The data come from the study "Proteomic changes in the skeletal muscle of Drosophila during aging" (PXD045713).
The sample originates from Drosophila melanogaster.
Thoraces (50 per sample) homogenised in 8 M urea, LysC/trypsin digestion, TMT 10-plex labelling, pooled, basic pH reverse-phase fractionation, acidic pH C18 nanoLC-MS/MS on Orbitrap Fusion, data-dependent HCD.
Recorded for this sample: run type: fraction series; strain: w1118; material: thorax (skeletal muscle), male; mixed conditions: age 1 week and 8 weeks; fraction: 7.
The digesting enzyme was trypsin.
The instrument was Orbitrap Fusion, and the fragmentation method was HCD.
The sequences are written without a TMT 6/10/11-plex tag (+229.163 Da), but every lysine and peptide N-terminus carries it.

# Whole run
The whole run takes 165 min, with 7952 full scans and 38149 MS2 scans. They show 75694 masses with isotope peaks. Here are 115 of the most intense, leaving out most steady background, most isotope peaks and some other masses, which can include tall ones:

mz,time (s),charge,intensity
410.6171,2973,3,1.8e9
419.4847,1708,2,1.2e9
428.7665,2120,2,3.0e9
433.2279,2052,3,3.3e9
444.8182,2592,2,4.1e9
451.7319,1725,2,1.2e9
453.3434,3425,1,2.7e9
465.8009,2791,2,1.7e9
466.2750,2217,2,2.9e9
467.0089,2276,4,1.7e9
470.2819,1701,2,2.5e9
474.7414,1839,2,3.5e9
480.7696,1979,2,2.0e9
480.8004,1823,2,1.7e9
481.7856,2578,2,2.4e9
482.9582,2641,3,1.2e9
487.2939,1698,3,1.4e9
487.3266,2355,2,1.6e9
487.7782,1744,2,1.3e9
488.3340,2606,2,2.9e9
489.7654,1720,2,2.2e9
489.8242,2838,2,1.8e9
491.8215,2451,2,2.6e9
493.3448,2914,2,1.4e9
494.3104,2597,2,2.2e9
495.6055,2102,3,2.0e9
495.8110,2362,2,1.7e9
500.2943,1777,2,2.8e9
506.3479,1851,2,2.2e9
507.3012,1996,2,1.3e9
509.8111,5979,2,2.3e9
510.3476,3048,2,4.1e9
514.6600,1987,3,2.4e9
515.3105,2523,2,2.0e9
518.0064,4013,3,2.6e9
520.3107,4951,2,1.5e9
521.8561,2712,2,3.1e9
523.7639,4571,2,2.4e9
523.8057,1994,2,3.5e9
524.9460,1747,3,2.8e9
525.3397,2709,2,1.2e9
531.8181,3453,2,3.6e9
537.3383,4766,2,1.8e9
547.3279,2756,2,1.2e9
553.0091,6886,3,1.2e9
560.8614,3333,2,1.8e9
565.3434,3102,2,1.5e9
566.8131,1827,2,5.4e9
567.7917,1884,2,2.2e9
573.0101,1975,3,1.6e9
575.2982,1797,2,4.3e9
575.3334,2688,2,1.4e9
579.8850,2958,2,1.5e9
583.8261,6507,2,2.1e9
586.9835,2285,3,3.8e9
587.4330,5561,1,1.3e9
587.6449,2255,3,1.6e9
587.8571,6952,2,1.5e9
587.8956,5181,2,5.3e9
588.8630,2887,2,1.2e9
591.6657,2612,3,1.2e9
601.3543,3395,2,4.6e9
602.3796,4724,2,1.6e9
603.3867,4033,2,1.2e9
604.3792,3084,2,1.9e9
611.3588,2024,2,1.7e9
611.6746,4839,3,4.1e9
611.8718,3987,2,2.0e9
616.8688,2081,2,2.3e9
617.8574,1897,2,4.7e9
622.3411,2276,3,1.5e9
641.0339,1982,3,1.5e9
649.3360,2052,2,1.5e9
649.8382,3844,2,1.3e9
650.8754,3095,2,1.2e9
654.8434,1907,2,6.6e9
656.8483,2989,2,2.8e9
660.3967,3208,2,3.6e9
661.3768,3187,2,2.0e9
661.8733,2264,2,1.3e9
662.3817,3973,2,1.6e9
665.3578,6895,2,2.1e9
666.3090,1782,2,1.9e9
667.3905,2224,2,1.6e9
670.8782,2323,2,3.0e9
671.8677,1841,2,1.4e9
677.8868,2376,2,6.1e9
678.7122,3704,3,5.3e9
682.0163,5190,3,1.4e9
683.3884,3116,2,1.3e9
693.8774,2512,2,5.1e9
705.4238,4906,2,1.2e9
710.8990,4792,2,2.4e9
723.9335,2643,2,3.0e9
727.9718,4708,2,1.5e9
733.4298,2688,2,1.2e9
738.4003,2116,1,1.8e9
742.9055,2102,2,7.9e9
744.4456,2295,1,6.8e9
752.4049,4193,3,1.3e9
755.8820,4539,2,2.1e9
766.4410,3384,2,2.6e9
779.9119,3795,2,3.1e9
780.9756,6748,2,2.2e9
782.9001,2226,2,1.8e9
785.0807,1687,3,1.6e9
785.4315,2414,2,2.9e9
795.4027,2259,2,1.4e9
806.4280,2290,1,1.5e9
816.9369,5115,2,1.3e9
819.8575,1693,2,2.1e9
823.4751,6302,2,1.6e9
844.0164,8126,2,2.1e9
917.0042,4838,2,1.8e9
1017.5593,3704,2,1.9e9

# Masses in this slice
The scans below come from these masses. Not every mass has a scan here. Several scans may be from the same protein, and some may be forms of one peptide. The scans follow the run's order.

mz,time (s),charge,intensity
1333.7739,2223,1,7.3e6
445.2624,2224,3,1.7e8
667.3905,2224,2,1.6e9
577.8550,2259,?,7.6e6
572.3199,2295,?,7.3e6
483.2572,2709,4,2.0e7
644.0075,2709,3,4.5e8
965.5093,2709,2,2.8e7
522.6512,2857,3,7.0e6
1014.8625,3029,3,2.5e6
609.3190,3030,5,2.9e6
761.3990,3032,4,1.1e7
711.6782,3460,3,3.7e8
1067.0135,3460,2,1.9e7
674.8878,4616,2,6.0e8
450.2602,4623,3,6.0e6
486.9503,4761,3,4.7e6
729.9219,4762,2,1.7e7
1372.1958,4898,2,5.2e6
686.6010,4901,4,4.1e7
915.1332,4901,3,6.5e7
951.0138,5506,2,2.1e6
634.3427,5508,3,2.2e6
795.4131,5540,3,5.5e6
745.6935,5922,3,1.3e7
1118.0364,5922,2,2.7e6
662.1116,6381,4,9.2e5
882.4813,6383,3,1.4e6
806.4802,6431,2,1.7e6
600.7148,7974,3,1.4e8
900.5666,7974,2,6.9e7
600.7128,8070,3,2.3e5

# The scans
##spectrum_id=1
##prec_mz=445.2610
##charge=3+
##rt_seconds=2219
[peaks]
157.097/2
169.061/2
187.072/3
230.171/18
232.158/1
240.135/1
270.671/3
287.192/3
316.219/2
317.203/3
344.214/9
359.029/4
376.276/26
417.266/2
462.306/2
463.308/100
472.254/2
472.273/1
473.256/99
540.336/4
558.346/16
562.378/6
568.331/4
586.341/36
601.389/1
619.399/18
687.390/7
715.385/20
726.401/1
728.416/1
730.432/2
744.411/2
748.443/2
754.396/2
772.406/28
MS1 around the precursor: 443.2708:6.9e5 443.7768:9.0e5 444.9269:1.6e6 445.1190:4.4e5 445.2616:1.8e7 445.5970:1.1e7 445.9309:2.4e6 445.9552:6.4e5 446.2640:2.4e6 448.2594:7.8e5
Marked peaks: 376.276 y1 +K; 463.308 y2 +S; 232.158 y2++; 562.378 y3 +V; 619.399 y4 +G; 748.443 y5 +E; 287.192 b1 +G; 344.214 b2 +G; 473.256 b3 +E; 586.341 b4 +I; 715.385 b5 +E; 772.406 b6 +G; 601.389 y4-H2O; 730.432 y5-H2O; 568.331 b4-H2O; 754.396 b6-H2O; 316.219 a2; 558.346 a4; 687.390 a5; 744.411 a6; 157.097 GV internal; 169.061 GE-H2O internal; 187.072 GE internal; 230.171 tag ion
Match: GGEIEGVSK
Probability correct: 0.99
From: Protein Obscurin (Obsc, A8DYP0)

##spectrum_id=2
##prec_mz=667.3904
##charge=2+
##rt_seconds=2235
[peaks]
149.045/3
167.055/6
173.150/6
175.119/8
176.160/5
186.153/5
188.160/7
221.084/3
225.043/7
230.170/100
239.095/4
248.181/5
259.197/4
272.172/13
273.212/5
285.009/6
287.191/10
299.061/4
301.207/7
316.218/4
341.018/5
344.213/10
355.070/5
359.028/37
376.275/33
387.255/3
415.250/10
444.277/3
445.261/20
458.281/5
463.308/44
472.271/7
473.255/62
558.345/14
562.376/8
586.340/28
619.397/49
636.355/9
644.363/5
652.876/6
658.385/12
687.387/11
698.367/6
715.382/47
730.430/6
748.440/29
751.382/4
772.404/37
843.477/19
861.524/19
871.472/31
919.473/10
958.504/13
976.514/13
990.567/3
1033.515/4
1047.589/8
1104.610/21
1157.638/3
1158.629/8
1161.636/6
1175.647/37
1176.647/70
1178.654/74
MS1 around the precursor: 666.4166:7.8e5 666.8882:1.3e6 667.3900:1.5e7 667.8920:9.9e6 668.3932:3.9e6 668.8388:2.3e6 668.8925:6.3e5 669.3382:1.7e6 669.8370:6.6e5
The same neutral mass as scan 1, at another charge and at about the same time. The peaks in common include scan 1's b4, b5, b6, y1, y2, y3, y4 and y5.
Marked peaks: 376.275 y1 +K; 463.308 y2 +S; 562.376 y3 +V; 619.397 y4 +G; 748.440 y5 +E; 861.524 y6 +I; 990.567 y7 +E; 1047.589 y8 +G; 287.191 b1 +G; 344.213 b2 +G; 473.255 b3 +E; 586.340 b4 +I; 715.382 b5 +E; 772.404 b6 +G; 871.472 b7 +V; 958.504 b8 +S; 730.430 y5-H2O; 259.197 a1; 316.218 a2; 445.261 a3; 558.345 a4; 687.387 a5; 843.477 a7; 658.385 p-H2O++; 230.170 tag ion
Match: GGEIEGVSK
Probability correct: 0.99
From: Protein Obscurin (Obsc, A8DYP0)

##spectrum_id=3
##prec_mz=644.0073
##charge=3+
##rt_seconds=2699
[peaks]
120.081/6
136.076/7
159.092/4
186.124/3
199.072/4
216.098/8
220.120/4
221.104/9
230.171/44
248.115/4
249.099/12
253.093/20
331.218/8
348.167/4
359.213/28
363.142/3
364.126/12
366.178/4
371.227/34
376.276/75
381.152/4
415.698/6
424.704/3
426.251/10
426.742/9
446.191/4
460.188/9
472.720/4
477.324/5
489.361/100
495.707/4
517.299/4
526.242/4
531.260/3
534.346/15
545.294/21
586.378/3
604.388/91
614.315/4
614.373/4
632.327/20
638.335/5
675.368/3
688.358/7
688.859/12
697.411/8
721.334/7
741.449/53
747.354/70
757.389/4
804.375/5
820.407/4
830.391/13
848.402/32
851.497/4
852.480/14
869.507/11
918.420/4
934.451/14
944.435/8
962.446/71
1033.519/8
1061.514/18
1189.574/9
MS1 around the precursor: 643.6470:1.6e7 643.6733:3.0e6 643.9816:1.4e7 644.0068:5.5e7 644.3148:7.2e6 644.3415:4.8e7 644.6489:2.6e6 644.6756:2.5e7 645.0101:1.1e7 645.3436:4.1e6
Marked peaks: 376.276 y1 +K; 489.361 y2 +I; 604.388 y3 +D; 741.449 y4 +H; 371.227 y4++; 869.507 y5 +Q; 359.213 b1 +E; 545.294 b2 +W; 632.327 b3 +S; 747.354 b4 +D; 848.402 b5 +T; 962.446 b6 +N; 1061.514 b7 +V; 1189.574 b8 +Q; 721.334 b10++ +HD; 586.378 y3-H2O; 851.497 y5-H2O; 852.480 y5-NH3; 426.251 y5-H2O++; 426.742 y5-NH3++; 614.315 b3-H2O; 830.391 b5-H2O; 944.435 b6-H2O; 331.218 a1; 517.299 a2; 820.407 a5; 934.451 a6; 1033.519 a7; 638.335 p-NH3+++; 216.098 TN internal; 253.093 HD internal; 366.178 HDI internal; 381.152 QHD internal; 159.092 imm W; 230.171 tag ion
Match: EWSDTNVQHDIK
Probability correct: 0.99
From: Endoplasmic reticulum chaperone BiP (Hsc70-3, P29844)

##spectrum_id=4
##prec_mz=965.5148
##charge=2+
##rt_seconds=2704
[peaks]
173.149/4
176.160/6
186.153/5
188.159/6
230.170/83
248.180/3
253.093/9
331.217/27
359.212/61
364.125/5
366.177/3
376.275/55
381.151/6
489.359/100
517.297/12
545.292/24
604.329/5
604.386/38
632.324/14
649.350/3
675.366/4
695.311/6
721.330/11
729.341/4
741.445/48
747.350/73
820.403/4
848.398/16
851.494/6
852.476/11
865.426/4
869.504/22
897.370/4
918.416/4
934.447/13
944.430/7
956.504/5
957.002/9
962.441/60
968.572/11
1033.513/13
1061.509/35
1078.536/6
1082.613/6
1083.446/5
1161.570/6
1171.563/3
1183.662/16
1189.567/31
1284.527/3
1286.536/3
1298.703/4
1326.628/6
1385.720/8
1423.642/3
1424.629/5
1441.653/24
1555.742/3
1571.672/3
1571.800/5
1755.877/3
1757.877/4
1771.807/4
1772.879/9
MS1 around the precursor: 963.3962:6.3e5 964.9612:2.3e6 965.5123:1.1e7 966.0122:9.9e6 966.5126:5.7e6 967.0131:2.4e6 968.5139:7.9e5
Same neutral mass as scan 3, at another charge and at about the same time. Recurring here: that scan's b7, b8, b10++, y1, y2, y3, y4 and y5.
Marked peaks: 376.275 y1 +K; 489.359 y2 +I; 604.386 y3 +D; 741.445 y4 +H; 869.504 y5 +Q; 968.572 y6 +V; 1082.613 y7 +N; 1183.662 y8 +T; 1385.720 y10 +SD; 1571.800 y11 +W; 359.212 b1 +E; 545.292 b2 +W; 632.324 b3 +S; 747.350 b4 +D; 848.398 b5 +T; 962.441 b6 +N; 1061.509 b7 +V; 1189.567 b8 +Q; 1326.628 b9 +H; 1441.653 b10 +D; 721.330 b10++; 851.494 y5-H2O; 852.476 y5-NH3; 729.341 b4-H2O; 944.430 b6-H2O; 1171.563 b8-H2O; 1423.642 b10-H2O; 1424.629 b10-NH3; 331.217 a1; 517.297 a2; 604.329 a3; 820.403 a5; 934.447 a6; 1033.513 a7; 1161.570 a8; 956.504 p-H2O++; 253.093 HD internal; 366.177 HDI internal; 381.151 QHD internal; 230.170 tag ion; 957.002 p-H2O++ iso1
Match: EWSDTNVQHDIK
Probability correct: 0.90
From: Endoplasmic reticulum chaperone BiP (Hsc70-3, P29844)

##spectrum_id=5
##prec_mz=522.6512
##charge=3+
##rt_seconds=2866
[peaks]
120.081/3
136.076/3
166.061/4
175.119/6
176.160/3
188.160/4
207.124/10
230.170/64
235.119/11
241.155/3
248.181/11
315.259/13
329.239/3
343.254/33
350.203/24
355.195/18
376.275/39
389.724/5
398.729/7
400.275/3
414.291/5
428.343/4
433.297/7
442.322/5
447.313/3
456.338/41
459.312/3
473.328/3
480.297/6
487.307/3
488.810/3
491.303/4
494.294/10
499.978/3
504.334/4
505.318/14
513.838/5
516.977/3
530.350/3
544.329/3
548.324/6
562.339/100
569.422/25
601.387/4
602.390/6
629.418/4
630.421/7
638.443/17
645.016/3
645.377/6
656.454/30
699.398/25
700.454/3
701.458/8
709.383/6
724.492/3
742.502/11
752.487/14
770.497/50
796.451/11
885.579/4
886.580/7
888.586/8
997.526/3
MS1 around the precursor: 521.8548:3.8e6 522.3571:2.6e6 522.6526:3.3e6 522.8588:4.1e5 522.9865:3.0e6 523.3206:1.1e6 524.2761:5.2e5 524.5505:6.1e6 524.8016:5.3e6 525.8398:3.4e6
Marked peaks: 376.275 y1 +K; 505.318 y2 +E; 562.339 y3 +G; 699.398 y4 +H; 350.203 y4++; 796.451 y5 +P; 398.729 y5++; 997.526 y7 +SN; 343.254 b1 +L; 456.338 b2 +I; 569.422 b3 +I; 656.454 b4 +S; 770.497 b5 +N; 487.307 y2-H2O; 544.329 y3-H2O; 389.724 y5-H2O++; 638.443 b4-H2O; 752.487 b5-H2O; 494.294 b7-NH3++; 315.259 a1; 428.343 a2; 742.502 a5; 516.977 p-NH3+++; 207.124 PH-CO internal; 235.119 PH internal; 230.170 tag ion
Match: LIISNPHGEK
Probability correct: 0.99
From: Protein Obscurin (Obsc, A8DYP0)

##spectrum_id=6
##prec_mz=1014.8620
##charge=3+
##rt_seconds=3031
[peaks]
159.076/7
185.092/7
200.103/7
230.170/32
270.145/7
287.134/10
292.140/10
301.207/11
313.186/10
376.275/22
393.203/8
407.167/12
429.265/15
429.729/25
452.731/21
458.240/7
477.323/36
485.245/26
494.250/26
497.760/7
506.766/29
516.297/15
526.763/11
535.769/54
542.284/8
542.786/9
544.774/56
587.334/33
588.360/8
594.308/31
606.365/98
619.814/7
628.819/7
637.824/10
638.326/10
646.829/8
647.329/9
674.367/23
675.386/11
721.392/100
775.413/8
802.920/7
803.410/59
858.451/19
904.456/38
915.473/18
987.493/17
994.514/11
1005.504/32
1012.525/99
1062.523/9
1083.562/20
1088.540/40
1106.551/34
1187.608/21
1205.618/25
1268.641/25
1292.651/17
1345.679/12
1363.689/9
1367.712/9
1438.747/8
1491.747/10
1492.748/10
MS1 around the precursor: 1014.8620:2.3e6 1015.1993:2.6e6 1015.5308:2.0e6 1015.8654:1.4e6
Marked peaks: 376.275 y1 +K; 477.323 y2 +T; 606.365 y3 +E; 721.392 y4 +D; 858.451 y5 +H; 429.729 y5++; 915.473 y6 +G; 458.240 y6++; 1012.525 y7 +P; 506.766 y7++; 1083.562 y8 +A; 542.284 y8++; 1268.641 y10 +GQ; 1367.712 y11 +V; 1438.747 y12 +A; 301.207 b1 +A; 429.265 b2 +Q; 516.297 b3 +S; 587.334 b4 +A; 674.367 b5 +S; 803.410 b6 +E; 904.456 b7 +T; 1005.504 b8 +T; 1106.551 b9 +T; 1205.618 b10 +V; 1292.651 b11 +S; 1363.689 b12 +A; 1491.747 b13 +Q; 588.360 y3-H2O; 994.514 y7-H2O; 497.760 y7-H2O++; 987.493 b8-H2O; 1088.540 b9-H2O; 1187.608 b10-H2O; 1345.679 b12-H2O; 775.413 a6; 159.076 SA internal; 200.103 AQ internal; 287.134 QSA internal; 292.140 PGH internal; 313.186 AQL internal; 407.167 PGHD internal; 230.170 tag ion; 542.786 y8++ iso1; 1492.748 b13 iso1
Match: AQSASETTTVSAQLAVGQAPGHDETK
Probability correct: 0.99
From: Protein Obscurin (Obsc, A8DYP0)

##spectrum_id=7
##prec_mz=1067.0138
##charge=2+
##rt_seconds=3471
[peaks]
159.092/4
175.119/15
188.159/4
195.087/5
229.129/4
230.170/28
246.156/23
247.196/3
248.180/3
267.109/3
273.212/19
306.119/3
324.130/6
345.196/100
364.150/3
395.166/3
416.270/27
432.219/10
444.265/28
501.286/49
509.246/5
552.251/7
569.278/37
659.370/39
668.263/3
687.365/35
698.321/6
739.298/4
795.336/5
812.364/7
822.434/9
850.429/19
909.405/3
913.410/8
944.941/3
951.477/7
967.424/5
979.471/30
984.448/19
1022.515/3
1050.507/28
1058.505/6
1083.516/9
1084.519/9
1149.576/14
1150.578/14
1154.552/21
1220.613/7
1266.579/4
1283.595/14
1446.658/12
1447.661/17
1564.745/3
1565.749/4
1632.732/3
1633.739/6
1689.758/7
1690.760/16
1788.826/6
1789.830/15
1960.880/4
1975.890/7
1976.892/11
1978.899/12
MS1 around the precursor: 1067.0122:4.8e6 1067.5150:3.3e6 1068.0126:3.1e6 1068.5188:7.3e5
Marked peaks: 175.119 y1 +R; 246.156 y2 +A; 432.219 y4 +GE; 569.278 y5 +H; 698.321 y6 +E; 812.364 y7 +N; 913.410 y8 +T; 984.448 y9 +A; 1083.516 y10 +V; 1154.552 y11 +A; 1283.595 y12 +E; 1446.658 y13 +Y; 1632.732 y14 +W; 1689.758 y15 +G; 1788.826 y16 +V; 345.196 b1 +D; 444.265 b2 +V; 501.286 b3 +G; 687.365 b4 +W; 850.429 b5 +Y; 979.471 b6 +E; 1050.507 b7 +A; 1149.576 b8 +V; 1220.613 b9 +A; 1564.745 b12 +TNE; 229.129 y2-NH3; 552.251 y5-NH3; 795.336 y7-NH3; 967.424 y9-NH3; 1266.579 y12-NH3; 416.270 a2; 659.370 a4; 822.434 a5; 951.477 a6; 1022.515 a7; 1058.505 p-NH3++; 195.087 HG internal; 267.109 EH internal; 306.119 EHG-H2O internal; 324.130 EHG internal; 364.150 YEA internal; 395.166 HGEA internal; 159.092 imm W; 230.170 tag ion; 1084.519 y10 iso1; 1150.578 b8 iso1; 1447.661 y13 iso1; 1565.749 b12 iso1; 1633.739 y14 iso1
Match: DVGWYEAVATNEHGEAR
Probability correct: 0.99
From: Protein Obscurin (Obsc, A8DYP0)

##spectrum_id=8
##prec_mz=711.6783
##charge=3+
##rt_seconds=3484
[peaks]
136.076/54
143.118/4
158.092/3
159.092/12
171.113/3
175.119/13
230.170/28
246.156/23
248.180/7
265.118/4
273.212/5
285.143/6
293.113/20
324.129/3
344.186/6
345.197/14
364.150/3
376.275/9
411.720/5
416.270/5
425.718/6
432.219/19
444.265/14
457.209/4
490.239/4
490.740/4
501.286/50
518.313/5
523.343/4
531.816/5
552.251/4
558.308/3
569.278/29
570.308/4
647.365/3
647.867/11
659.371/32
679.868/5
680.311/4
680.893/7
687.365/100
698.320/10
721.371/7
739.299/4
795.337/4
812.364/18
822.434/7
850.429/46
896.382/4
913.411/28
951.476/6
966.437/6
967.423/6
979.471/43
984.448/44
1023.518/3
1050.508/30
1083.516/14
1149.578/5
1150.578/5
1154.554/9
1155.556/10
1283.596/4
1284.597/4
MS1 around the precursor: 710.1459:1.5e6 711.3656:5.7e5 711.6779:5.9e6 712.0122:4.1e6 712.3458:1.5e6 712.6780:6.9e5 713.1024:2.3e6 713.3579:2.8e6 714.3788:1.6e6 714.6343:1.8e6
The same neutral mass as scan 7, at another charge and at about the same time. Recurring here: that scan's y5, y6, y7, y8, y9, y10, y11 and y12.
Marked peaks: 175.119 y1 +R; 246.156 y2 +A; 432.219 y4 +GE; 569.278 y5 +H; 285.143 y5++; 698.320 y6 +E; 812.364 y7 +N; 913.411 y8 +T; 457.209 y8++; 984.448 y9 +A; 1083.516 y10 +V; 1154.554 y11 +A; 1283.596 y12 +E; 345.197 b1 +D; 444.265 b2 +V; 501.286 b3 +G; 687.365 b4 +W; 850.429 b5 +Y; 979.471 b6 +E; 1050.508 b7 +A; 1149.578 b8 +V; 158.092 y1-NH3; 552.251 y5-NH3; 680.311 y6-H2O; 795.337 y7-NH3; 896.382 y8-NH3; 966.437 y9-H2O; 967.423 y9-NH3; 416.270 a2; 659.371 a4; 822.434 a5; 951.476 a6; 143.118 AV-CO internal; 171.113 AV internal; 265.118 YE-CO internal; 293.113 YE internal; 324.129 EHG internal; 364.150 YEA internal; 136.076 imm Y; 159.092 imm W; 230.170 tag ion; 1150.578 b8 iso1; 1155.556 y11 iso1; 1284.597 y12 iso1
Match: DVGWYEAVATNEHGEAR
Probability correct: 0.99
From: Protein Obscurin (Obsc, A8DYP0)

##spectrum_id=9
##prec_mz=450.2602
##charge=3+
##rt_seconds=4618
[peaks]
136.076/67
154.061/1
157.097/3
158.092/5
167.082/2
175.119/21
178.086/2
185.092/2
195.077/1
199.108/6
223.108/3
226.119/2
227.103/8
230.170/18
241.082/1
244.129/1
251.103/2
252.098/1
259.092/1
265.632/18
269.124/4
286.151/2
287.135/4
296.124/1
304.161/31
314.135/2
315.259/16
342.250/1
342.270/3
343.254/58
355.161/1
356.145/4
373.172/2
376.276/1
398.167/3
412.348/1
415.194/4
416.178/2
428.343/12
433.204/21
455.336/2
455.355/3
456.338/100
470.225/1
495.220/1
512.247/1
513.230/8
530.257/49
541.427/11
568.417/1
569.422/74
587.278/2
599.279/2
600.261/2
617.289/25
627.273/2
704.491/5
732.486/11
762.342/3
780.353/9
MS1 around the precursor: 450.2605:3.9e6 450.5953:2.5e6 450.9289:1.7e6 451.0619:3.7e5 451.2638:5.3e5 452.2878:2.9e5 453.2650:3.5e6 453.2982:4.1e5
Marked peaks: 175.119 y1 +R; 304.161 y2 +E; 433.204 y3 +E; 530.257 y4 +P; 265.632 y4++; 617.289 y5 +S; 780.353 y6 +Y; 343.254 b1 +L; 456.338 b2 +L; 569.422 b3 +L; 732.486 b4 +Y; 158.092 y1-NH3; 286.151 y2-H2O; 287.135 y2-NH3; 415.194 y3-H2O; 416.178 y3-NH3; 512.247 y4-H2O; 513.230 y4-NH3; 599.279 y5-H2O; 600.261 y5-NH3; 762.342 y6-H2O; 315.259 a1; 428.343 a2; 541.427 a3; 704.491 a4; 157.097 SP-CO internal; 167.082 SP-H2O internal; 185.092 SP internal; 199.108 PE-CO internal; 223.108 YS-CO internal; 227.103 PE internal; 241.082 EE-H2O internal; 251.103 YS internal; 259.092 EE internal; 296.124 SPE-H2O internal; 314.135 SPE internal; 356.145 PEE internal; 136.076 imm Y; 230.170 tag ion
Match: LLLYSPEER
Probability correct: 0.99
From: Protein Obscurin (Obsc, A8DYP0)

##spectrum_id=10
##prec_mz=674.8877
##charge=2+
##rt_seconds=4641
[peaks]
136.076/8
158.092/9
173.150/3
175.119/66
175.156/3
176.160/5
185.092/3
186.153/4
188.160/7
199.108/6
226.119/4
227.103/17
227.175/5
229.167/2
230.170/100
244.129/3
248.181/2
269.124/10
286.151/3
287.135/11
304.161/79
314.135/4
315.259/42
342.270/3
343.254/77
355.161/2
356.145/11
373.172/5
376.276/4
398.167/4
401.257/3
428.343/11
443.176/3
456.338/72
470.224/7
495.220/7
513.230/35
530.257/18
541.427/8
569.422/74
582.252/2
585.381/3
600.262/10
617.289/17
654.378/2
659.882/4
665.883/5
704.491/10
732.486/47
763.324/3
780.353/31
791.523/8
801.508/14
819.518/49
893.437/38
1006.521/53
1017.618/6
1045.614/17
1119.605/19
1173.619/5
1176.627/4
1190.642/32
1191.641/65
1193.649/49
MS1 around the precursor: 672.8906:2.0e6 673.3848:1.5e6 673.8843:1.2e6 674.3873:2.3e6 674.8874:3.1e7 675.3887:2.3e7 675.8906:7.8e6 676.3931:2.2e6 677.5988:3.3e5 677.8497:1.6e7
Same neutral mass as scan 9, at another charge and at about the same time. Shared peaks include scan 9's b2, b3, b4, y1, y2, y4, y5 and y6.
Marked peaks: 175.119 y1 +R; 304.161 y2 +E; 530.257 y4 +PE; 617.289 y5 +S; 780.353 y6 +Y; 893.437 y7 +L; 1006.521 y8 +L; 343.254 b1 +L; 456.338 b2 +L; 569.422 b3 +L; 732.486 b4 +Y; 819.518 b5 +S; 1045.614 b7 +PE; 158.092 y1-NH3; 286.151 y2-H2O; 287.135 y2-NH3; 513.230 y4-NH3; 600.262 y5-NH3; 763.324 y6-NH3; 801.508 b5-H2O; 315.259 a1; 428.343 a2; 541.427 a3; 704.491 a4; 791.523 a5; 1017.618 a7; 665.883 p-H2O++; 185.092 SP internal; 199.108 PE-CO internal; 227.103 PE internal; 227.175 LL internal; 314.135 SPE internal; 356.145 PEE internal; 443.176 SPEE internal; 136.076 imm Y; 230.170 tag ion
Match: LLLYSPEER
Probability correct: 0.99
From: Protein Obscurin (Obsc, A8DYP0)

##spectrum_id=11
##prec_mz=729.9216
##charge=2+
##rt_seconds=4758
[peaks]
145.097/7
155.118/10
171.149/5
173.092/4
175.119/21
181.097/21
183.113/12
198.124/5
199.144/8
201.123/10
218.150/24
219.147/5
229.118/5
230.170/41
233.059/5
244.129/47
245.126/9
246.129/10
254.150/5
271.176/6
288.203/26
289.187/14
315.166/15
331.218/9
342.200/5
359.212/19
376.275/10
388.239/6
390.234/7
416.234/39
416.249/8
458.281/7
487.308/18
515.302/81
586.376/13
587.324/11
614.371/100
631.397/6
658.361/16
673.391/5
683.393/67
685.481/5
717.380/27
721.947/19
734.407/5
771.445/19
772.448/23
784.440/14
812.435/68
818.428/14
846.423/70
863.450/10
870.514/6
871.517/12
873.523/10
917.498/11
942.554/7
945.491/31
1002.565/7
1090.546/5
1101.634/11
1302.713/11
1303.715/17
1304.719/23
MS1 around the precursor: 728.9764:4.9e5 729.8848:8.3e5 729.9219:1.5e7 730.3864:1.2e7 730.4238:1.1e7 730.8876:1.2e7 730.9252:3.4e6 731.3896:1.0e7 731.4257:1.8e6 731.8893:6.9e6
Marked peaks: 175.119 y1 +R; 288.203 y2 +I; 359.212 b1 +E; 458.281 b2 +V; 587.324 b3 +E; 658.361 b4 +A; 771.445 b5 +L; 870.514 b6 +V; 271.176 y2-NH3; 331.218 a1; 230.170 tag ion
Match: EVEALVATEIR
Probability correct: 0.90
From: Protein Obscurin (Obsc, A8DYP0)

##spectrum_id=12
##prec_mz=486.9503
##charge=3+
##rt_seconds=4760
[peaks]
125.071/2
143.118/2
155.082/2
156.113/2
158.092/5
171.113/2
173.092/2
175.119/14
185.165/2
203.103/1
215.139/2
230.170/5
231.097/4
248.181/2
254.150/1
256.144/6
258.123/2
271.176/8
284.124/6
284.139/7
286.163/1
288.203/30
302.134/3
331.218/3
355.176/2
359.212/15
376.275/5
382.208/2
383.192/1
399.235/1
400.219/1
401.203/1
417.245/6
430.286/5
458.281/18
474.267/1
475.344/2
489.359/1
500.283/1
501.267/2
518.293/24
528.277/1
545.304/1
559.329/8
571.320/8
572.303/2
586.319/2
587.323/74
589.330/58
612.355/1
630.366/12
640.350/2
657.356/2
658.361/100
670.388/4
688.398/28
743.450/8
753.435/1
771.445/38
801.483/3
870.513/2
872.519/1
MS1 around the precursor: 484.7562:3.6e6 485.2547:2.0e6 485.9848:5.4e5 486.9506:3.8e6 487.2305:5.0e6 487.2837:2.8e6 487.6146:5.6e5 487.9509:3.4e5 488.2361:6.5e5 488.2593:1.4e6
The same neutral mass as scan 11, at another charge and at about the same time. Shared peaks include scan 11's b1, b2, b3, b4, b5, b6, y1 and y2.
Marked peaks: 175.119 y1 +R; 288.203 y2 +I; 417.245 y3 +E; 518.293 y4 +T; 589.330 y5 +A; 688.398 y6 +V; 801.483 y7 +L; 872.519 y8 +A; 359.212 b1 +E; 458.281 b2 +V; 587.323 b3 +E; 658.361 b4 +A; 771.445 b5 +L; 870.513 b6 +V; 158.092 y1-NH3; 271.176 y2-NH3; 399.235 y3-H2O; 400.219 y3-NH3; 500.283 y4-H2O; 501.267 y4-NH3; 571.320 y5-H2O; 572.303 y5-NH3; 286.163 y5-H2O++; 670.388 y6-H2O; 640.350 b4-H2O; 753.435 b5-H2O; 331.218 a1; 430.286 a2; 559.329 a3; 630.366 a4; 743.450 a5; 143.118 VA-CO internal; 155.082 AT-H2O internal; 171.113 VA internal; 173.092 AT internal; 203.103 TE-CO internal; 231.097 TE internal; 284.124 ATE-H2O internal; 302.134 ATE internal; 401.203 VATE internal; 230.170 tag ion
Match: EVEALVATEIR
Probability correct: 0.99
From: Protein Obscurin (Obsc, A8DYP0)

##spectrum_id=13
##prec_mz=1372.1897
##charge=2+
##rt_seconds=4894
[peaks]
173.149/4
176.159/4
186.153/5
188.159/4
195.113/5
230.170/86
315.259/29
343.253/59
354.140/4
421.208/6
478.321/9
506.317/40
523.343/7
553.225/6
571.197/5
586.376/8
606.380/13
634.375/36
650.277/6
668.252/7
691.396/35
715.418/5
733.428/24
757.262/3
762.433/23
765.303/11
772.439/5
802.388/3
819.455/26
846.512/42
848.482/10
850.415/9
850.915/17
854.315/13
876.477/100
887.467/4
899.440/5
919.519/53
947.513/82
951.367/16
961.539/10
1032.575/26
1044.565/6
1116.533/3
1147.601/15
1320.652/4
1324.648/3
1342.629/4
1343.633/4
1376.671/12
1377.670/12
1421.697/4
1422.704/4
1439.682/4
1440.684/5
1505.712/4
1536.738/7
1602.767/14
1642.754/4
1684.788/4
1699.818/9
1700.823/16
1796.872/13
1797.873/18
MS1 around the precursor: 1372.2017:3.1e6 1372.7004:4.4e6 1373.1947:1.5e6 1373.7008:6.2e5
Marked peaks: 733.428 y4; 846.512 y5 +L; 961.539 y6 +D; 1032.575 y7 +A; 1147.601 y8 +D; 1376.671 y11 +GGD; 1505.712 y12 +E; 1602.767 y13 +P; 1699.818 y14 +P; 850.415 y14++; 1796.872 y15 +P; 343.253 b1 +L; 506.317 b2 +Y; 634.375 b3 +Q; 691.396 b4 +G; 762.433 b5 +A; 819.455 b6 +G; 876.477 b7 +G; 947.513 b8 +A; 1044.565 b9 +P; 715.418 y4-H2O; 315.259 a1; 478.321 a2; 606.380 a3; 848.482 a7; 919.519 a8; 195.113 PP internal; 421.208 PPPE internal; 553.225 PPEGGD internal; 571.197 PEGGDD internal; 586.376 DLK internal; 230.170 tag ion; 850.915 y14++ iso1; 1377.670 y11 iso1; 1700.823 y14 iso1; 1797.873 y15 iso1
Match: LYQGAGGAPPPEGGDDADLKDEL
Probability correct: 0.99
From: Endoplasmic reticulum chaperone BiP (Hsc70-3, P29844)

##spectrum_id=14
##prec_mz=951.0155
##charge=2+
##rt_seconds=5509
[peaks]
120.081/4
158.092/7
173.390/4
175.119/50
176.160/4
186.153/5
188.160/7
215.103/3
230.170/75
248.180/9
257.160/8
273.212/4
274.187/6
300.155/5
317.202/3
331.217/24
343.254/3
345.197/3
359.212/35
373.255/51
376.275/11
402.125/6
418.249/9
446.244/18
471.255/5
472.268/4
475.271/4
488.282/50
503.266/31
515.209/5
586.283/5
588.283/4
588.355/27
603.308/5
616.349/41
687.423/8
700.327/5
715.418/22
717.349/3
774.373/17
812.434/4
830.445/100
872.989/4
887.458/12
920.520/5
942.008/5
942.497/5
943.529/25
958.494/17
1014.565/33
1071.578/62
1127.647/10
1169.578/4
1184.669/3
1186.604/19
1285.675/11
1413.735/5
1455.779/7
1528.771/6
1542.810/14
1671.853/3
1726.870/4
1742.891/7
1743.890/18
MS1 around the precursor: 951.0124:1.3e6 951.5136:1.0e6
Marked peaks: 175.119 y1 +R; 274.187 y2 +V; 373.255 y3 +V; 488.282 y4 +D; 603.308 y5 +D; 717.349 y6 +N; 774.373 y7 +G; 887.458 y8 +L; 958.494 y9 +A; 1071.578 y10 +I; 1186.604 y11 +D; 1285.675 y12 +V; 1455.779 y14 +GL; 1542.810 y15 +S; 359.212 b1 +E; 446.244 b2 +S; 503.266 b3 +G; 616.349 b4 +L; 715.418 b5 +V; 830.445 b6 +D; 943.529 b7 +I; 1014.565 b8 +A; 1127.647 b9 +L; 1184.669 b10 +G; 1413.735 b12 +ND; 1528.771 b13 +D; 158.092 y1-NH3; 257.160 y2-NH3; 471.255 y4-NH3; 586.283 y5-NH3; 700.327 y6-NH3; 1169.578 y11-NH3; 812.434 b6-H2O; 331.217 a1; 418.249 a2; 475.271 a3; 588.355 a4; 687.423 a5; 942.008 p-H2O++; 942.497 p-NH3++; 215.103 VD internal; 300.155 DIA internal; 402.125 GNDD internal; 230.170 tag ion
Match: ESGLVDIALGNDDVVR
Probability correct: 0.99
From: Golgi microtubule-associated protein, isoform D (Gmap, A0A4D6K5M0)

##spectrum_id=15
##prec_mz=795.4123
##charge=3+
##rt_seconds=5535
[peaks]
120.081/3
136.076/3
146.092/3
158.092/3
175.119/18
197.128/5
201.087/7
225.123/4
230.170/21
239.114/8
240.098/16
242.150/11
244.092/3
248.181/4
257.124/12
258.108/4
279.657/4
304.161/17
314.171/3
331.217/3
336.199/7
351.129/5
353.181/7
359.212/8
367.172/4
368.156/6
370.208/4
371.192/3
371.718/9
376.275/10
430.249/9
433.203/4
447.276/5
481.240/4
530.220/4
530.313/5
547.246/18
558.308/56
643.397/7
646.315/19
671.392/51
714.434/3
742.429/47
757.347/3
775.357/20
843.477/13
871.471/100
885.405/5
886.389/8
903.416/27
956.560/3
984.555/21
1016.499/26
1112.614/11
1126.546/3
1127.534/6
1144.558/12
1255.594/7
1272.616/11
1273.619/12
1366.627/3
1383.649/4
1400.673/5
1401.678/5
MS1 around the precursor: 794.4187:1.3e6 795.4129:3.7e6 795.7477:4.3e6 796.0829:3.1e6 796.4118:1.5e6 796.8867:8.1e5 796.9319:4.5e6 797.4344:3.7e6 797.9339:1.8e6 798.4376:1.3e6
Marked peaks: 175.119 y1 +R; 304.161 y2 +E; 433.203 y3 +E; 547.246 y4 +N; 646.315 y5 +V; 775.357 y6 +E; 903.416 y7 +Q; 1016.499 y8 +L; 1144.558 y9 +Q; 1272.616 y10 +Q; 1400.673 y11 +Q; 359.212 b1 +E; 430.249 b2 +A; 558.308 b3 +Q; 671.392 b4 +L; 742.429 b5 +A; 871.471 b6 +E; 984.555 b7 +I; 1112.614 b8 +Q; 158.092 y1-NH3; 530.220 y4-NH3; 757.347 y6-H2O; 885.405 y7-H2O; 886.389 y7-NH3; 1126.546 y9-H2O; 1127.534 y9-NH3; 1255.594 y10-NH3; 1383.649 y11-NH3; 331.217 a1; 530.313 a3; 643.397 a4; 714.434 a5; 843.477 a6; 956.560 a7; 201.087 AE internal; 240.098 QE-H2O internal; 242.150 QL internal; 244.092 NE internal; 257.124 QQ internal; 258.108 QE internal; 314.171 LAE internal; 353.181 EIQ-H2O internal; 370.208 IQQ internal; 371.192 EIQ internal; 230.170 tag ion; 1273.619 y10 iso1; 1401.678 y11 iso1
Match: EAQLAEIQQQLQEVNEER
Probability correct: 0.99
From: Golgi microtubule-associated protein, isoform D (Gmap, A0A4D6K5M0)

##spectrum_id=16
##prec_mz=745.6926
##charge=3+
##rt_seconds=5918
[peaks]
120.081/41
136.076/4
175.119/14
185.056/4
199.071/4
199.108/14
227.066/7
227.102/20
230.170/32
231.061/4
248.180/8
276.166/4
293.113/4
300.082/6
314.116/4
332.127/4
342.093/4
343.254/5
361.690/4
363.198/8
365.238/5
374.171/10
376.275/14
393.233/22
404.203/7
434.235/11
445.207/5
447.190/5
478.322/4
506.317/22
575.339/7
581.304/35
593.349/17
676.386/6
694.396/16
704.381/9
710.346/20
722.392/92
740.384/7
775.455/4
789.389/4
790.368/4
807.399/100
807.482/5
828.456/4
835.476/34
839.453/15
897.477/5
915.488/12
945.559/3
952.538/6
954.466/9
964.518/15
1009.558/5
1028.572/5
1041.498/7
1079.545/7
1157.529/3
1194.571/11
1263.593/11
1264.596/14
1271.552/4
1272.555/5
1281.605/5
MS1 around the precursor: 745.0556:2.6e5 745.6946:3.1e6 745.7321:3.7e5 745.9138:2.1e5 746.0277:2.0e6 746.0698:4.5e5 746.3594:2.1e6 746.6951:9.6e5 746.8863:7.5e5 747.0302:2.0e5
Marked peaks: 175.119 y1 +R; 276.166 y2 +T; 363.198 y3 +S; 434.235 y4 +A; 581.304 y5 +F; 710.346 y6 +E; 807.399 y7 +P; 404.203 y7++; 954.466 y8 +F; 1041.498 y9 +S; 1271.552 y11 +DD; 393.233 b1 +Y; 506.317 b2 +I; 593.349 b3 +S; 722.392 b4 +E; 835.476 b5 +I; 964.518 b6 +E; 1079.545 b7 +D; 1194.571 b8 +D; 1281.605 b9 +S; 789.389 y7-H2O; 790.368 y7-NH3; 575.339 b3-H2O; 704.381 b4-H2O; 1263.593 b9-H2O; 365.238 a1; 478.322 a2; 694.396 a4; 807.482 a5; 199.108 PE-CO internal; 227.102 PE internal; 231.061 DD internal; 374.171 FPE internal; 445.207 PEFA internal; 447.190 DSFP internal; 120.081 imm F; 136.076 imm Y; 230.170 tag ion; 1264.596 b9-H2O iso1; 1272.555 y11 iso1
Match: YISEIEDDSFPEFASTR
Probability correct: 0.99
From: Phosphotransferase (Hex-C, Q9GTU5)

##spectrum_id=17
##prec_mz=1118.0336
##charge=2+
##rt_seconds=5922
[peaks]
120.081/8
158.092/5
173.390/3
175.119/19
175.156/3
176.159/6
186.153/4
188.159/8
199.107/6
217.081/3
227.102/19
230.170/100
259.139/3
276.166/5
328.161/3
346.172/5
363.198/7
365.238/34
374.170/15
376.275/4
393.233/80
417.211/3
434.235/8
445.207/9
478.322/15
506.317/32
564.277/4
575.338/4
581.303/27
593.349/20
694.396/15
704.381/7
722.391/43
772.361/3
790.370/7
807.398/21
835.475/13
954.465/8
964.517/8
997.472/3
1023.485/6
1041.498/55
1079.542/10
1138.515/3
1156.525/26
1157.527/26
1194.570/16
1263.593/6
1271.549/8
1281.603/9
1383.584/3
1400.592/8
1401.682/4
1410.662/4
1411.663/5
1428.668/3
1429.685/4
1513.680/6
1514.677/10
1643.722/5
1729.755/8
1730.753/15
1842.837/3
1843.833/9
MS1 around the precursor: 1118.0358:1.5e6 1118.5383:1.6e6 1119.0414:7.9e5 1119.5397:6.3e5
Same neutral mass as scan 16, at another charge and at about the same time. Shared peaks include that scan's y2, y3, y4, y5, y7, y8, y9 and y11.
Marked peaks: 175.119 y1 +R; 276.166 y2 +T; 363.198 y3 +S; 434.235 y4 +A; 581.303 y5 +F; 807.398 y7 +PE; 954.465 y8 +F; 1041.498 y9 +S; 1156.525 y10 +D; 1271.549 y11 +D; 1400.592 y12 +E; 1513.680 y13 +I; 1729.755 y15 +SE; 1842.837 y16 +I; 393.233 b1 +Y; 506.317 b2 +I; 593.349 b3 +S; 722.391 b4 +E; 835.475 b5 +I; 964.517 b6 +E; 1079.542 b7 +D; 1194.570 b8 +D; 1281.603 b9 +S; 1428.668 b10 +F; 158.092 y1-NH3; 259.139 y2-NH3; 346.172 y3-NH3; 417.211 y4-NH3; 564.277 y5-NH3; 790.370 y7-NH3; 1023.485 y9-H2O; 1138.515 y10-H2O; 575.338 b3-H2O; 704.381 b4-H2O; 1263.593 b9-H2O; 1410.662 b10-H2O; 365.238 a1; 478.322 a2; 694.396 a4; 199.107 PE-CO internal; 217.081 SE internal; 227.102 PE internal; 374.170 FPE internal; 445.207 PEFA internal; 120.081 imm F; 230.170 tag ion; 1157.527 y10 iso1; 1411.663 b10-H2O iso1; 1514.677 y13 iso1; 1730.753 y15 iso1
Match: YISEIEDDSFPEFASTR
Probability correct: 0.99
From: Phosphotransferase (Hex-C, Q9GTU5)

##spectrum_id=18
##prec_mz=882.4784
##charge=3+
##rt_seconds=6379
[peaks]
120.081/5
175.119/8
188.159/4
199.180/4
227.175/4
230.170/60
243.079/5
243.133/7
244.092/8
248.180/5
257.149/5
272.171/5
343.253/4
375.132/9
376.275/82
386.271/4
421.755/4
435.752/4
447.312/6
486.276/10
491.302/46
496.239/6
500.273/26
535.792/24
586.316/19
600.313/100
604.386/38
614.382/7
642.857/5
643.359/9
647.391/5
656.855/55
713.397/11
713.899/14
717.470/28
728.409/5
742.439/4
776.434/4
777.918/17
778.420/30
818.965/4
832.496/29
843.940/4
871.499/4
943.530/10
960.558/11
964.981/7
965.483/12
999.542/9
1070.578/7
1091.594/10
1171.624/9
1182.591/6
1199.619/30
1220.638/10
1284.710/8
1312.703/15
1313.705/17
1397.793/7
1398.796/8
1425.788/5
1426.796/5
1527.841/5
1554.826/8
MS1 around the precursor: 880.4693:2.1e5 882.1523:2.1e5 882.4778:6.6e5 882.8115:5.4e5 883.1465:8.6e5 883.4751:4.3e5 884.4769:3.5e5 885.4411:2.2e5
Marked peaks: 376.275 y1 +K; 491.302 y2 +D; 604.386 y3 +L; 717.470 y4 +L; 832.496 y5 +D; 960.558 y6 +Q; 1091.594 y7 +M; 1220.638 y8 +E; 386.271 b1 +R; 614.382 b3 +VE; 742.439 b4 +Q; 435.752 b5++ +Q; 999.542 b6 +E; 500.273 b6++; 1070.578 b7 +A; 535.792 b7++; 1199.619 b8 +E; 600.313 b8++; 1312.703 b9 +L; 656.855 b9++; 1425.788 b10 +I; 713.397 b10++; 1554.826 b11 +E; 777.918 b11++; 964.981 b14++ +MQD; 943.530 y6-NH3; 1182.591 b8-NH3; 1171.624 a8; 1284.710 a9; 1397.793 a10; 199.180 LI-CO internal; 227.175 LI internal; 243.133 EL internal; 244.092 QD internal; 375.132 MQD internal; 230.170 tag ion; 713.899 b10++ iso1; 778.420 b11++ iso1; 965.483 b14++ iso1; 1313.705 b9 iso1; 1398.796 a10 iso1; 1426.796 b10 iso1
Match: RVEQQEAELIEMQDLLDK
Probability correct: 0.99
From: Golgi microtubule-associated protein, isoform D (Gmap, A0A4D6K5M0)

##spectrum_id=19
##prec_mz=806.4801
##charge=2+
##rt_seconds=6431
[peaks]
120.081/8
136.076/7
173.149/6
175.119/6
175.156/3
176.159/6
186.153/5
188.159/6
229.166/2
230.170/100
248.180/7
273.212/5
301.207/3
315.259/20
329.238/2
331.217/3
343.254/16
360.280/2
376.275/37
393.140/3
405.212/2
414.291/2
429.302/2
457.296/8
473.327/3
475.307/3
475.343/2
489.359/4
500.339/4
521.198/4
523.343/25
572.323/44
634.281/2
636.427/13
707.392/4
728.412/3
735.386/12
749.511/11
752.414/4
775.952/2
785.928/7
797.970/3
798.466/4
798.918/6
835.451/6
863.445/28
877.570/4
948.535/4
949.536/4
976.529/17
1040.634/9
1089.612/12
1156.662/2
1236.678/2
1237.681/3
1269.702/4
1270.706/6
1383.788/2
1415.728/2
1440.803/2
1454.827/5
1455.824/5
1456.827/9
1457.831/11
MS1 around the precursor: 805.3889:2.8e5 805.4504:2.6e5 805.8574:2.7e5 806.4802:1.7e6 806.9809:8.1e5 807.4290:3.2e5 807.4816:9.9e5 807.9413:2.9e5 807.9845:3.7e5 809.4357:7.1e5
Marked peaks: 376.275 y1 +K; 523.343 y2 +F; 636.427 y3 +L; 749.511 y4 +L; 877.570 y5 +Q; 1040.634 y6 +Y; 1269.702 y8 +ND; 343.254 b1 +I; 457.296 b2 +N; 572.323 b3 +D; 735.386 b4 +Y; 863.445 b5 +Q; 976.529 b6 +L; 1089.612 b7 +L; 1236.678 b8 +F; 315.259 a1; 429.302 a2; 707.392 a4; 835.451 a5; 948.535 a6; 797.970 p-NH3++; 393.140 NDY internal; 405.212 YQL internal; 521.198 NDYQ internal; 120.081 imm F; 136.076 imm Y; 230.170 tag ion; 798.466 p-NH3++ iso1; 949.536 a6 iso1
Match: INDYQLLFK
Probability correct: 0.99
From: Protein Obscurin (Obsc, A8DYP0)

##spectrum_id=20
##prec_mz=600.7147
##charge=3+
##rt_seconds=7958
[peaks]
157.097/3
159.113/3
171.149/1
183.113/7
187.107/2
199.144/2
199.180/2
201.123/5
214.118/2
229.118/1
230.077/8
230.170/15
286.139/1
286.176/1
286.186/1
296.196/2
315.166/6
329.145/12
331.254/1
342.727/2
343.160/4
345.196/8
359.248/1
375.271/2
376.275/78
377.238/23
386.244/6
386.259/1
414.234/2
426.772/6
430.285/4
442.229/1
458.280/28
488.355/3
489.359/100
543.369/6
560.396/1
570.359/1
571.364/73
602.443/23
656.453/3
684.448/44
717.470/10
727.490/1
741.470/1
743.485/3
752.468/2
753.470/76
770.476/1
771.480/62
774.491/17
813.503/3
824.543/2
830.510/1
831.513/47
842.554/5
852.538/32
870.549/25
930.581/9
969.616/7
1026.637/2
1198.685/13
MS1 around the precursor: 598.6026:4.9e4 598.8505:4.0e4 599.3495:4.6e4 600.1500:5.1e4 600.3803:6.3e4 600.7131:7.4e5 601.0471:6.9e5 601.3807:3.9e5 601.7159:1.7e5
Marked peaks: 376.275 y1 +K; 489.359 y2 +I; 602.443 y3 +I; 717.470 y4 +D; 774.491 y5 +G; 831.513 y6 +G; 930.581 y7 +V; 345.196 b1 +D; 458.280 b2 +L; 571.364 b3 +L; 684.448 b4 +I; 771.480 b5 +S; 870.549 b6 +V; 969.616 b7 +V; 1026.637 b8 +G; 1198.685 b10 +GD; 359.248 y1-NH3; 813.503 y6-H2O; 753.470 b5-H2O; 852.538 b6-H2O; 430.285 a2; 543.369 a3; 656.453 a4; 743.485 a5; 842.554 a6; 157.097 VG internal; 159.113 SV-CO internal; 171.149 VV-CO internal; 183.113 IS-H2O internal; 187.107 SV internal; 199.144 VV internal; 201.123 IS internal; 214.118 VGG internal; 229.118 DI internal; 230.077 GGD internal; 286.139 GDI internal; 286.176 SVV internal; 329.145 VGGD internal; 343.160 GGDI internal; 230.170 tag ion
Match: DLLISVVGGDIIK
Probability correct: 0.99
From: Protein Obscurin (Obsc, A8DYP0)

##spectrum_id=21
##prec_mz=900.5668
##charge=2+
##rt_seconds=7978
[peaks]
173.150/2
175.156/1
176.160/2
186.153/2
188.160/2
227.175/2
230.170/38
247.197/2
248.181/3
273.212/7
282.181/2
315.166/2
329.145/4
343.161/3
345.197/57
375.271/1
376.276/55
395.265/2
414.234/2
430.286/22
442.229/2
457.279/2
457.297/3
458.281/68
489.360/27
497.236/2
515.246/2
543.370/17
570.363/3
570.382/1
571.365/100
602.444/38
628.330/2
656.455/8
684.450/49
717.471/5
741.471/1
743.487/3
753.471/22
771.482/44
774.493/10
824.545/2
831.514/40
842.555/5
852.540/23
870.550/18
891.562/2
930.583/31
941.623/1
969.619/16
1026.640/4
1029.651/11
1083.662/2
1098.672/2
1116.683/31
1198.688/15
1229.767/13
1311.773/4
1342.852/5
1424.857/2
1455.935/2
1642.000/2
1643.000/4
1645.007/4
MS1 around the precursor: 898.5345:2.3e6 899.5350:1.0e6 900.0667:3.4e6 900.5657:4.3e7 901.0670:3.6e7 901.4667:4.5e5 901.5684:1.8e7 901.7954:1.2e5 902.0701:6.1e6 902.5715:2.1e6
The same neutral mass as scan 20, at another charge and at about the same time. Shared peaks include that scan's b10, y1, y2, y3, y4, y5, y6 and y7.
Marked peaks: 376.276 y1 +K; 489.360 y2 +I; 602.444 y3 +I; 717.471 y4 +D; 774.493 y5 +G; 831.514 y6 +G; 930.583 y7 +V; 1029.651 y8 +V; 1116.683 y9 +S; 1229.767 y10 +I; 1342.852 y11 +L; 1455.935 y12 +L; 345.197 b1 +D; 458.281 b2 +L; 571.365 b3 +L; 684.450 b4 +I; 771.482 b5 +S; 870.550 b6 +V; 969.619 b7 +V; 1026.640 b8 +G; 1083.662 b9 +G; 1198.688 b10 +D; 1311.773 b11 +I; 1424.857 b12 +I; 457.279 y7-NH3++; 1098.672 y9-H2O; 753.471 b5-H2O; 852.540 b6-H2O; 430.286 a2; 543.370 a3; 656.455 a4; 743.487 a5; 842.555 a6; 941.623 a7; 891.562 p-H2O++; 227.175 LL internal; 329.145 VGGD internal; 343.161 GGDI internal; 230.170 tag ion
Match: DLLISVVGGDIIK
Probability correct: 0.99
From: Protein Obscurin (Obsc, A8DYP0)

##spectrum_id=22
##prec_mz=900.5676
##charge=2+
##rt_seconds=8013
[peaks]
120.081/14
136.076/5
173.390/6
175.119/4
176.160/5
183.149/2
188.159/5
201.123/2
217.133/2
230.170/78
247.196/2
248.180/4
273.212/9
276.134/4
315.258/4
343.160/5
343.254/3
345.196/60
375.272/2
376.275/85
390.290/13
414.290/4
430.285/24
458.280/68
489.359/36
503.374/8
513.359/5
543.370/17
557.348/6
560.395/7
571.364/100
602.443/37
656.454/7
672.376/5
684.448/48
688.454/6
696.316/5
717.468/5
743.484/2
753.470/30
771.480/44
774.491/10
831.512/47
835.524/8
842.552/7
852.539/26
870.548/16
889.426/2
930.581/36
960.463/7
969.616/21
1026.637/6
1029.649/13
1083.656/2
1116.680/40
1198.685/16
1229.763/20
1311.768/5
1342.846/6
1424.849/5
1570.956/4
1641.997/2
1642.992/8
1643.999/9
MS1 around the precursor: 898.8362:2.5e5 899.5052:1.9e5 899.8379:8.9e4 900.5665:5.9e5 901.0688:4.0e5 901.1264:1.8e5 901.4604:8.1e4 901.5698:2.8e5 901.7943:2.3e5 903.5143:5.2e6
Same precursor as scan 21. The peaks in common include scan 21's y4, y5, y6, y7, y8, y9, y10 and y11.
Marked peaks: 376.275 y1 +K; 489.359 y2 +I; 602.443 y3 +I; 717.468 y4 +D; 774.491 y5 +G; 831.512 y6 +G; 930.581 y7 +V; 1029.649 y8 +V; 1116.680 y9 +S; 1229.763 y10 +I; 1342.846 y11 +L; 345.196 b1 +D; 458.280 b2 +L; 571.364 b3 +L; 684.448 b4 +I; 771.480 b5 +S; 870.548 b6 +V; 969.616 b7 +V; 1026.637 b8 +G; 1083.656 b9 +G; 1198.685 b10 +D; 1311.768 b11 +I; 1424.849 b12 +I; 753.470 b5-H2O; 852.539 b6-H2O; 430.285 a2; 543.370 a3; 656.454 a4; 743.484 a5; 842.552 a6; 201.123 IS internal; 343.160 GGDI internal; 230.170 tag ion
Match: DLLISVVGGDIIK
Probability correct: 0.99
From: Protein Obscurin (Obsc, A8DYP0)

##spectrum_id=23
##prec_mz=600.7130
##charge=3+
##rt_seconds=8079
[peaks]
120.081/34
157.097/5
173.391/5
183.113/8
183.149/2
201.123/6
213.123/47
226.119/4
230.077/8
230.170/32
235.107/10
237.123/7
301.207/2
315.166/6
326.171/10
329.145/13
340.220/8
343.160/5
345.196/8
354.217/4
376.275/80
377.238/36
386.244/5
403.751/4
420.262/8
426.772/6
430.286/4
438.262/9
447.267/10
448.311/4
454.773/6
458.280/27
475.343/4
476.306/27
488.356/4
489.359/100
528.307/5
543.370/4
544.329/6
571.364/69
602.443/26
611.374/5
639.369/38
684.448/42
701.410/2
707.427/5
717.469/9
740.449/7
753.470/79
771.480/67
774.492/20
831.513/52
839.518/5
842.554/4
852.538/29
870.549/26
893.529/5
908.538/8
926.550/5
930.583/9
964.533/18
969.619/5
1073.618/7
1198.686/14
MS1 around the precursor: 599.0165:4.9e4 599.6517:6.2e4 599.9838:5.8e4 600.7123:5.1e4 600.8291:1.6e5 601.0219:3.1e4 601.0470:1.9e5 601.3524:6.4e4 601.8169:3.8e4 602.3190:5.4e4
Same neutral mass as scan 21, in a different charge state, but 2 min later. Shared peaks include that scan's b10, y1, y2, y3, y4, y5, y6 and y7.
Marked peaks: 376.275 y1 +K; 489.359 y2 +I; 602.443 y3 +I; 717.469 y4 +D; 774.492 y5 +G; 831.513 y6 +G; 930.583 y7 +V; 345.196 b1 +D; 458.280 b2 +L; 571.364 b3 +L; 684.448 b4 +I; 771.480 b5 +S; 870.549 b6 +V; 969.619 b7 +V; 1198.686 b10 +GGD; 753.470 b5-H2O; 852.538 b6-H2O; 430.286 a2; 543.370 a3; 842.554 a6; 157.097 VG internal; 183.113 IS-H2O internal; 201.123 IS internal; 230.077 GGD internal; 329.145 VGGD internal; 343.160 GGDI internal; 230.170 tag ion
Match: DLLISVVGGDIIK
Probability correct: 0.99
From: Protein Obscurin (Obsc, A8DYP0)

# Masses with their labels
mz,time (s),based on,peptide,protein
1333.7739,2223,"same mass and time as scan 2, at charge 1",GGEIEGVSK,Obsc
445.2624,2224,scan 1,GGEIEGVSK,Obsc
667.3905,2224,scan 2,GGEIEGVSK,Obsc
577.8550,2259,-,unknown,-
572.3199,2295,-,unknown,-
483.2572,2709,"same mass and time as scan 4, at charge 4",EWSDTNVQHDIK,Hsc70-3
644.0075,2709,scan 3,EWSDTNVQHDIK,Hsc70-3
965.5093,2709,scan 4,EWSDTNVQHDIK,Hsc70-3
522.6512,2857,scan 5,LIISNPHGEK,Obsc
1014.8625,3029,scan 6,AQSASETTTVSAQLAVGQAPGHDETK,Obsc
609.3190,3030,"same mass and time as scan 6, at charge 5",AQSASETTTVSAQLAVGQAPGHDETK,Obsc
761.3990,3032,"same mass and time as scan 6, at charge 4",AQSASETTTVSAQLAVGQAPGHDETK,Obsc
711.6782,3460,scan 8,DVGWYEAVATNEHGEAR,Obsc
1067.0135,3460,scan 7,DVGWYEAVATNEHGEAR,Obsc
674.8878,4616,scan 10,LLLYSPEER,Obsc
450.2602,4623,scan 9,LLLYSPEER,Obsc
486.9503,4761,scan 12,EVEALVATEIR,Obsc
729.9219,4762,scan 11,EVEALVATEIR,Obsc
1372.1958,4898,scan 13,LYQGAGGAPPPEGGDDADLKDEL,Hsc70-3
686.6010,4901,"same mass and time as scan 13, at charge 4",LYQGAGGAPPPEGGDDADLKDEL,Hsc70-3
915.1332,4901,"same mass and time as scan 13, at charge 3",LYQGAGGAPPPEGGDDADLKDEL,Hsc70-3
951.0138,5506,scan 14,ESGLVDIALGNDDVVR,Gmap
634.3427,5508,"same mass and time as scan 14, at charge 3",ESGLVDIALGNDDVVR,Gmap
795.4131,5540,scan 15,EAQLAEIQQQLQEVNEER,Gmap
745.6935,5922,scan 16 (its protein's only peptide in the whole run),YISEIEDDSFPEFASTR,Hex-C (rests on one peptide)
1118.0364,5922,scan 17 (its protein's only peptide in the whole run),YISEIEDDSFPEFASTR,Hex-C (rests on one peptide)
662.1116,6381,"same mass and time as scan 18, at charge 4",RVEQQEAELIEMQDLLDK,Gmap
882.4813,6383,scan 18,RVEQQEAELIEMQDLLDK,Gmap
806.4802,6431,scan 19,INDYQLLFK,Obsc
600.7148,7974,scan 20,DLLISVVGGDIIK,Obsc
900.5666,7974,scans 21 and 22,DLLISVVGGDIIK,Obsc
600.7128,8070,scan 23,DLLISVVGGDIIK,Obsc

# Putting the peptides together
- Scans 1, 2, 5, 6, 7, 8, 9, 10, 11, 12, 19, 20, 21, 22 and 23: 8 peptides of Protein Obscurin (Obsc, A8DYP0). These scans cover residues 223-231, 593-603, 1093-1118, 2294-2303, 2397-2405, 3040-3056, 3311-3323 and 3420-3428 of its 4218 residues.
- Scans 3, 4 and 13: 2 peptides of Endoplasmic reticulum chaperone BiP (Hsc70-3, P29844). These scans cover residues 103-114 and 634-656 of its 656 residues.
- Scans 14, 15 and 18: 3 peptides of Golgi microtubule-associated protein, isoform D (Gmap, A0A4D6K5M0). These scans cover residues 146-161, 250-267 and 812-829 of its 1401 residues.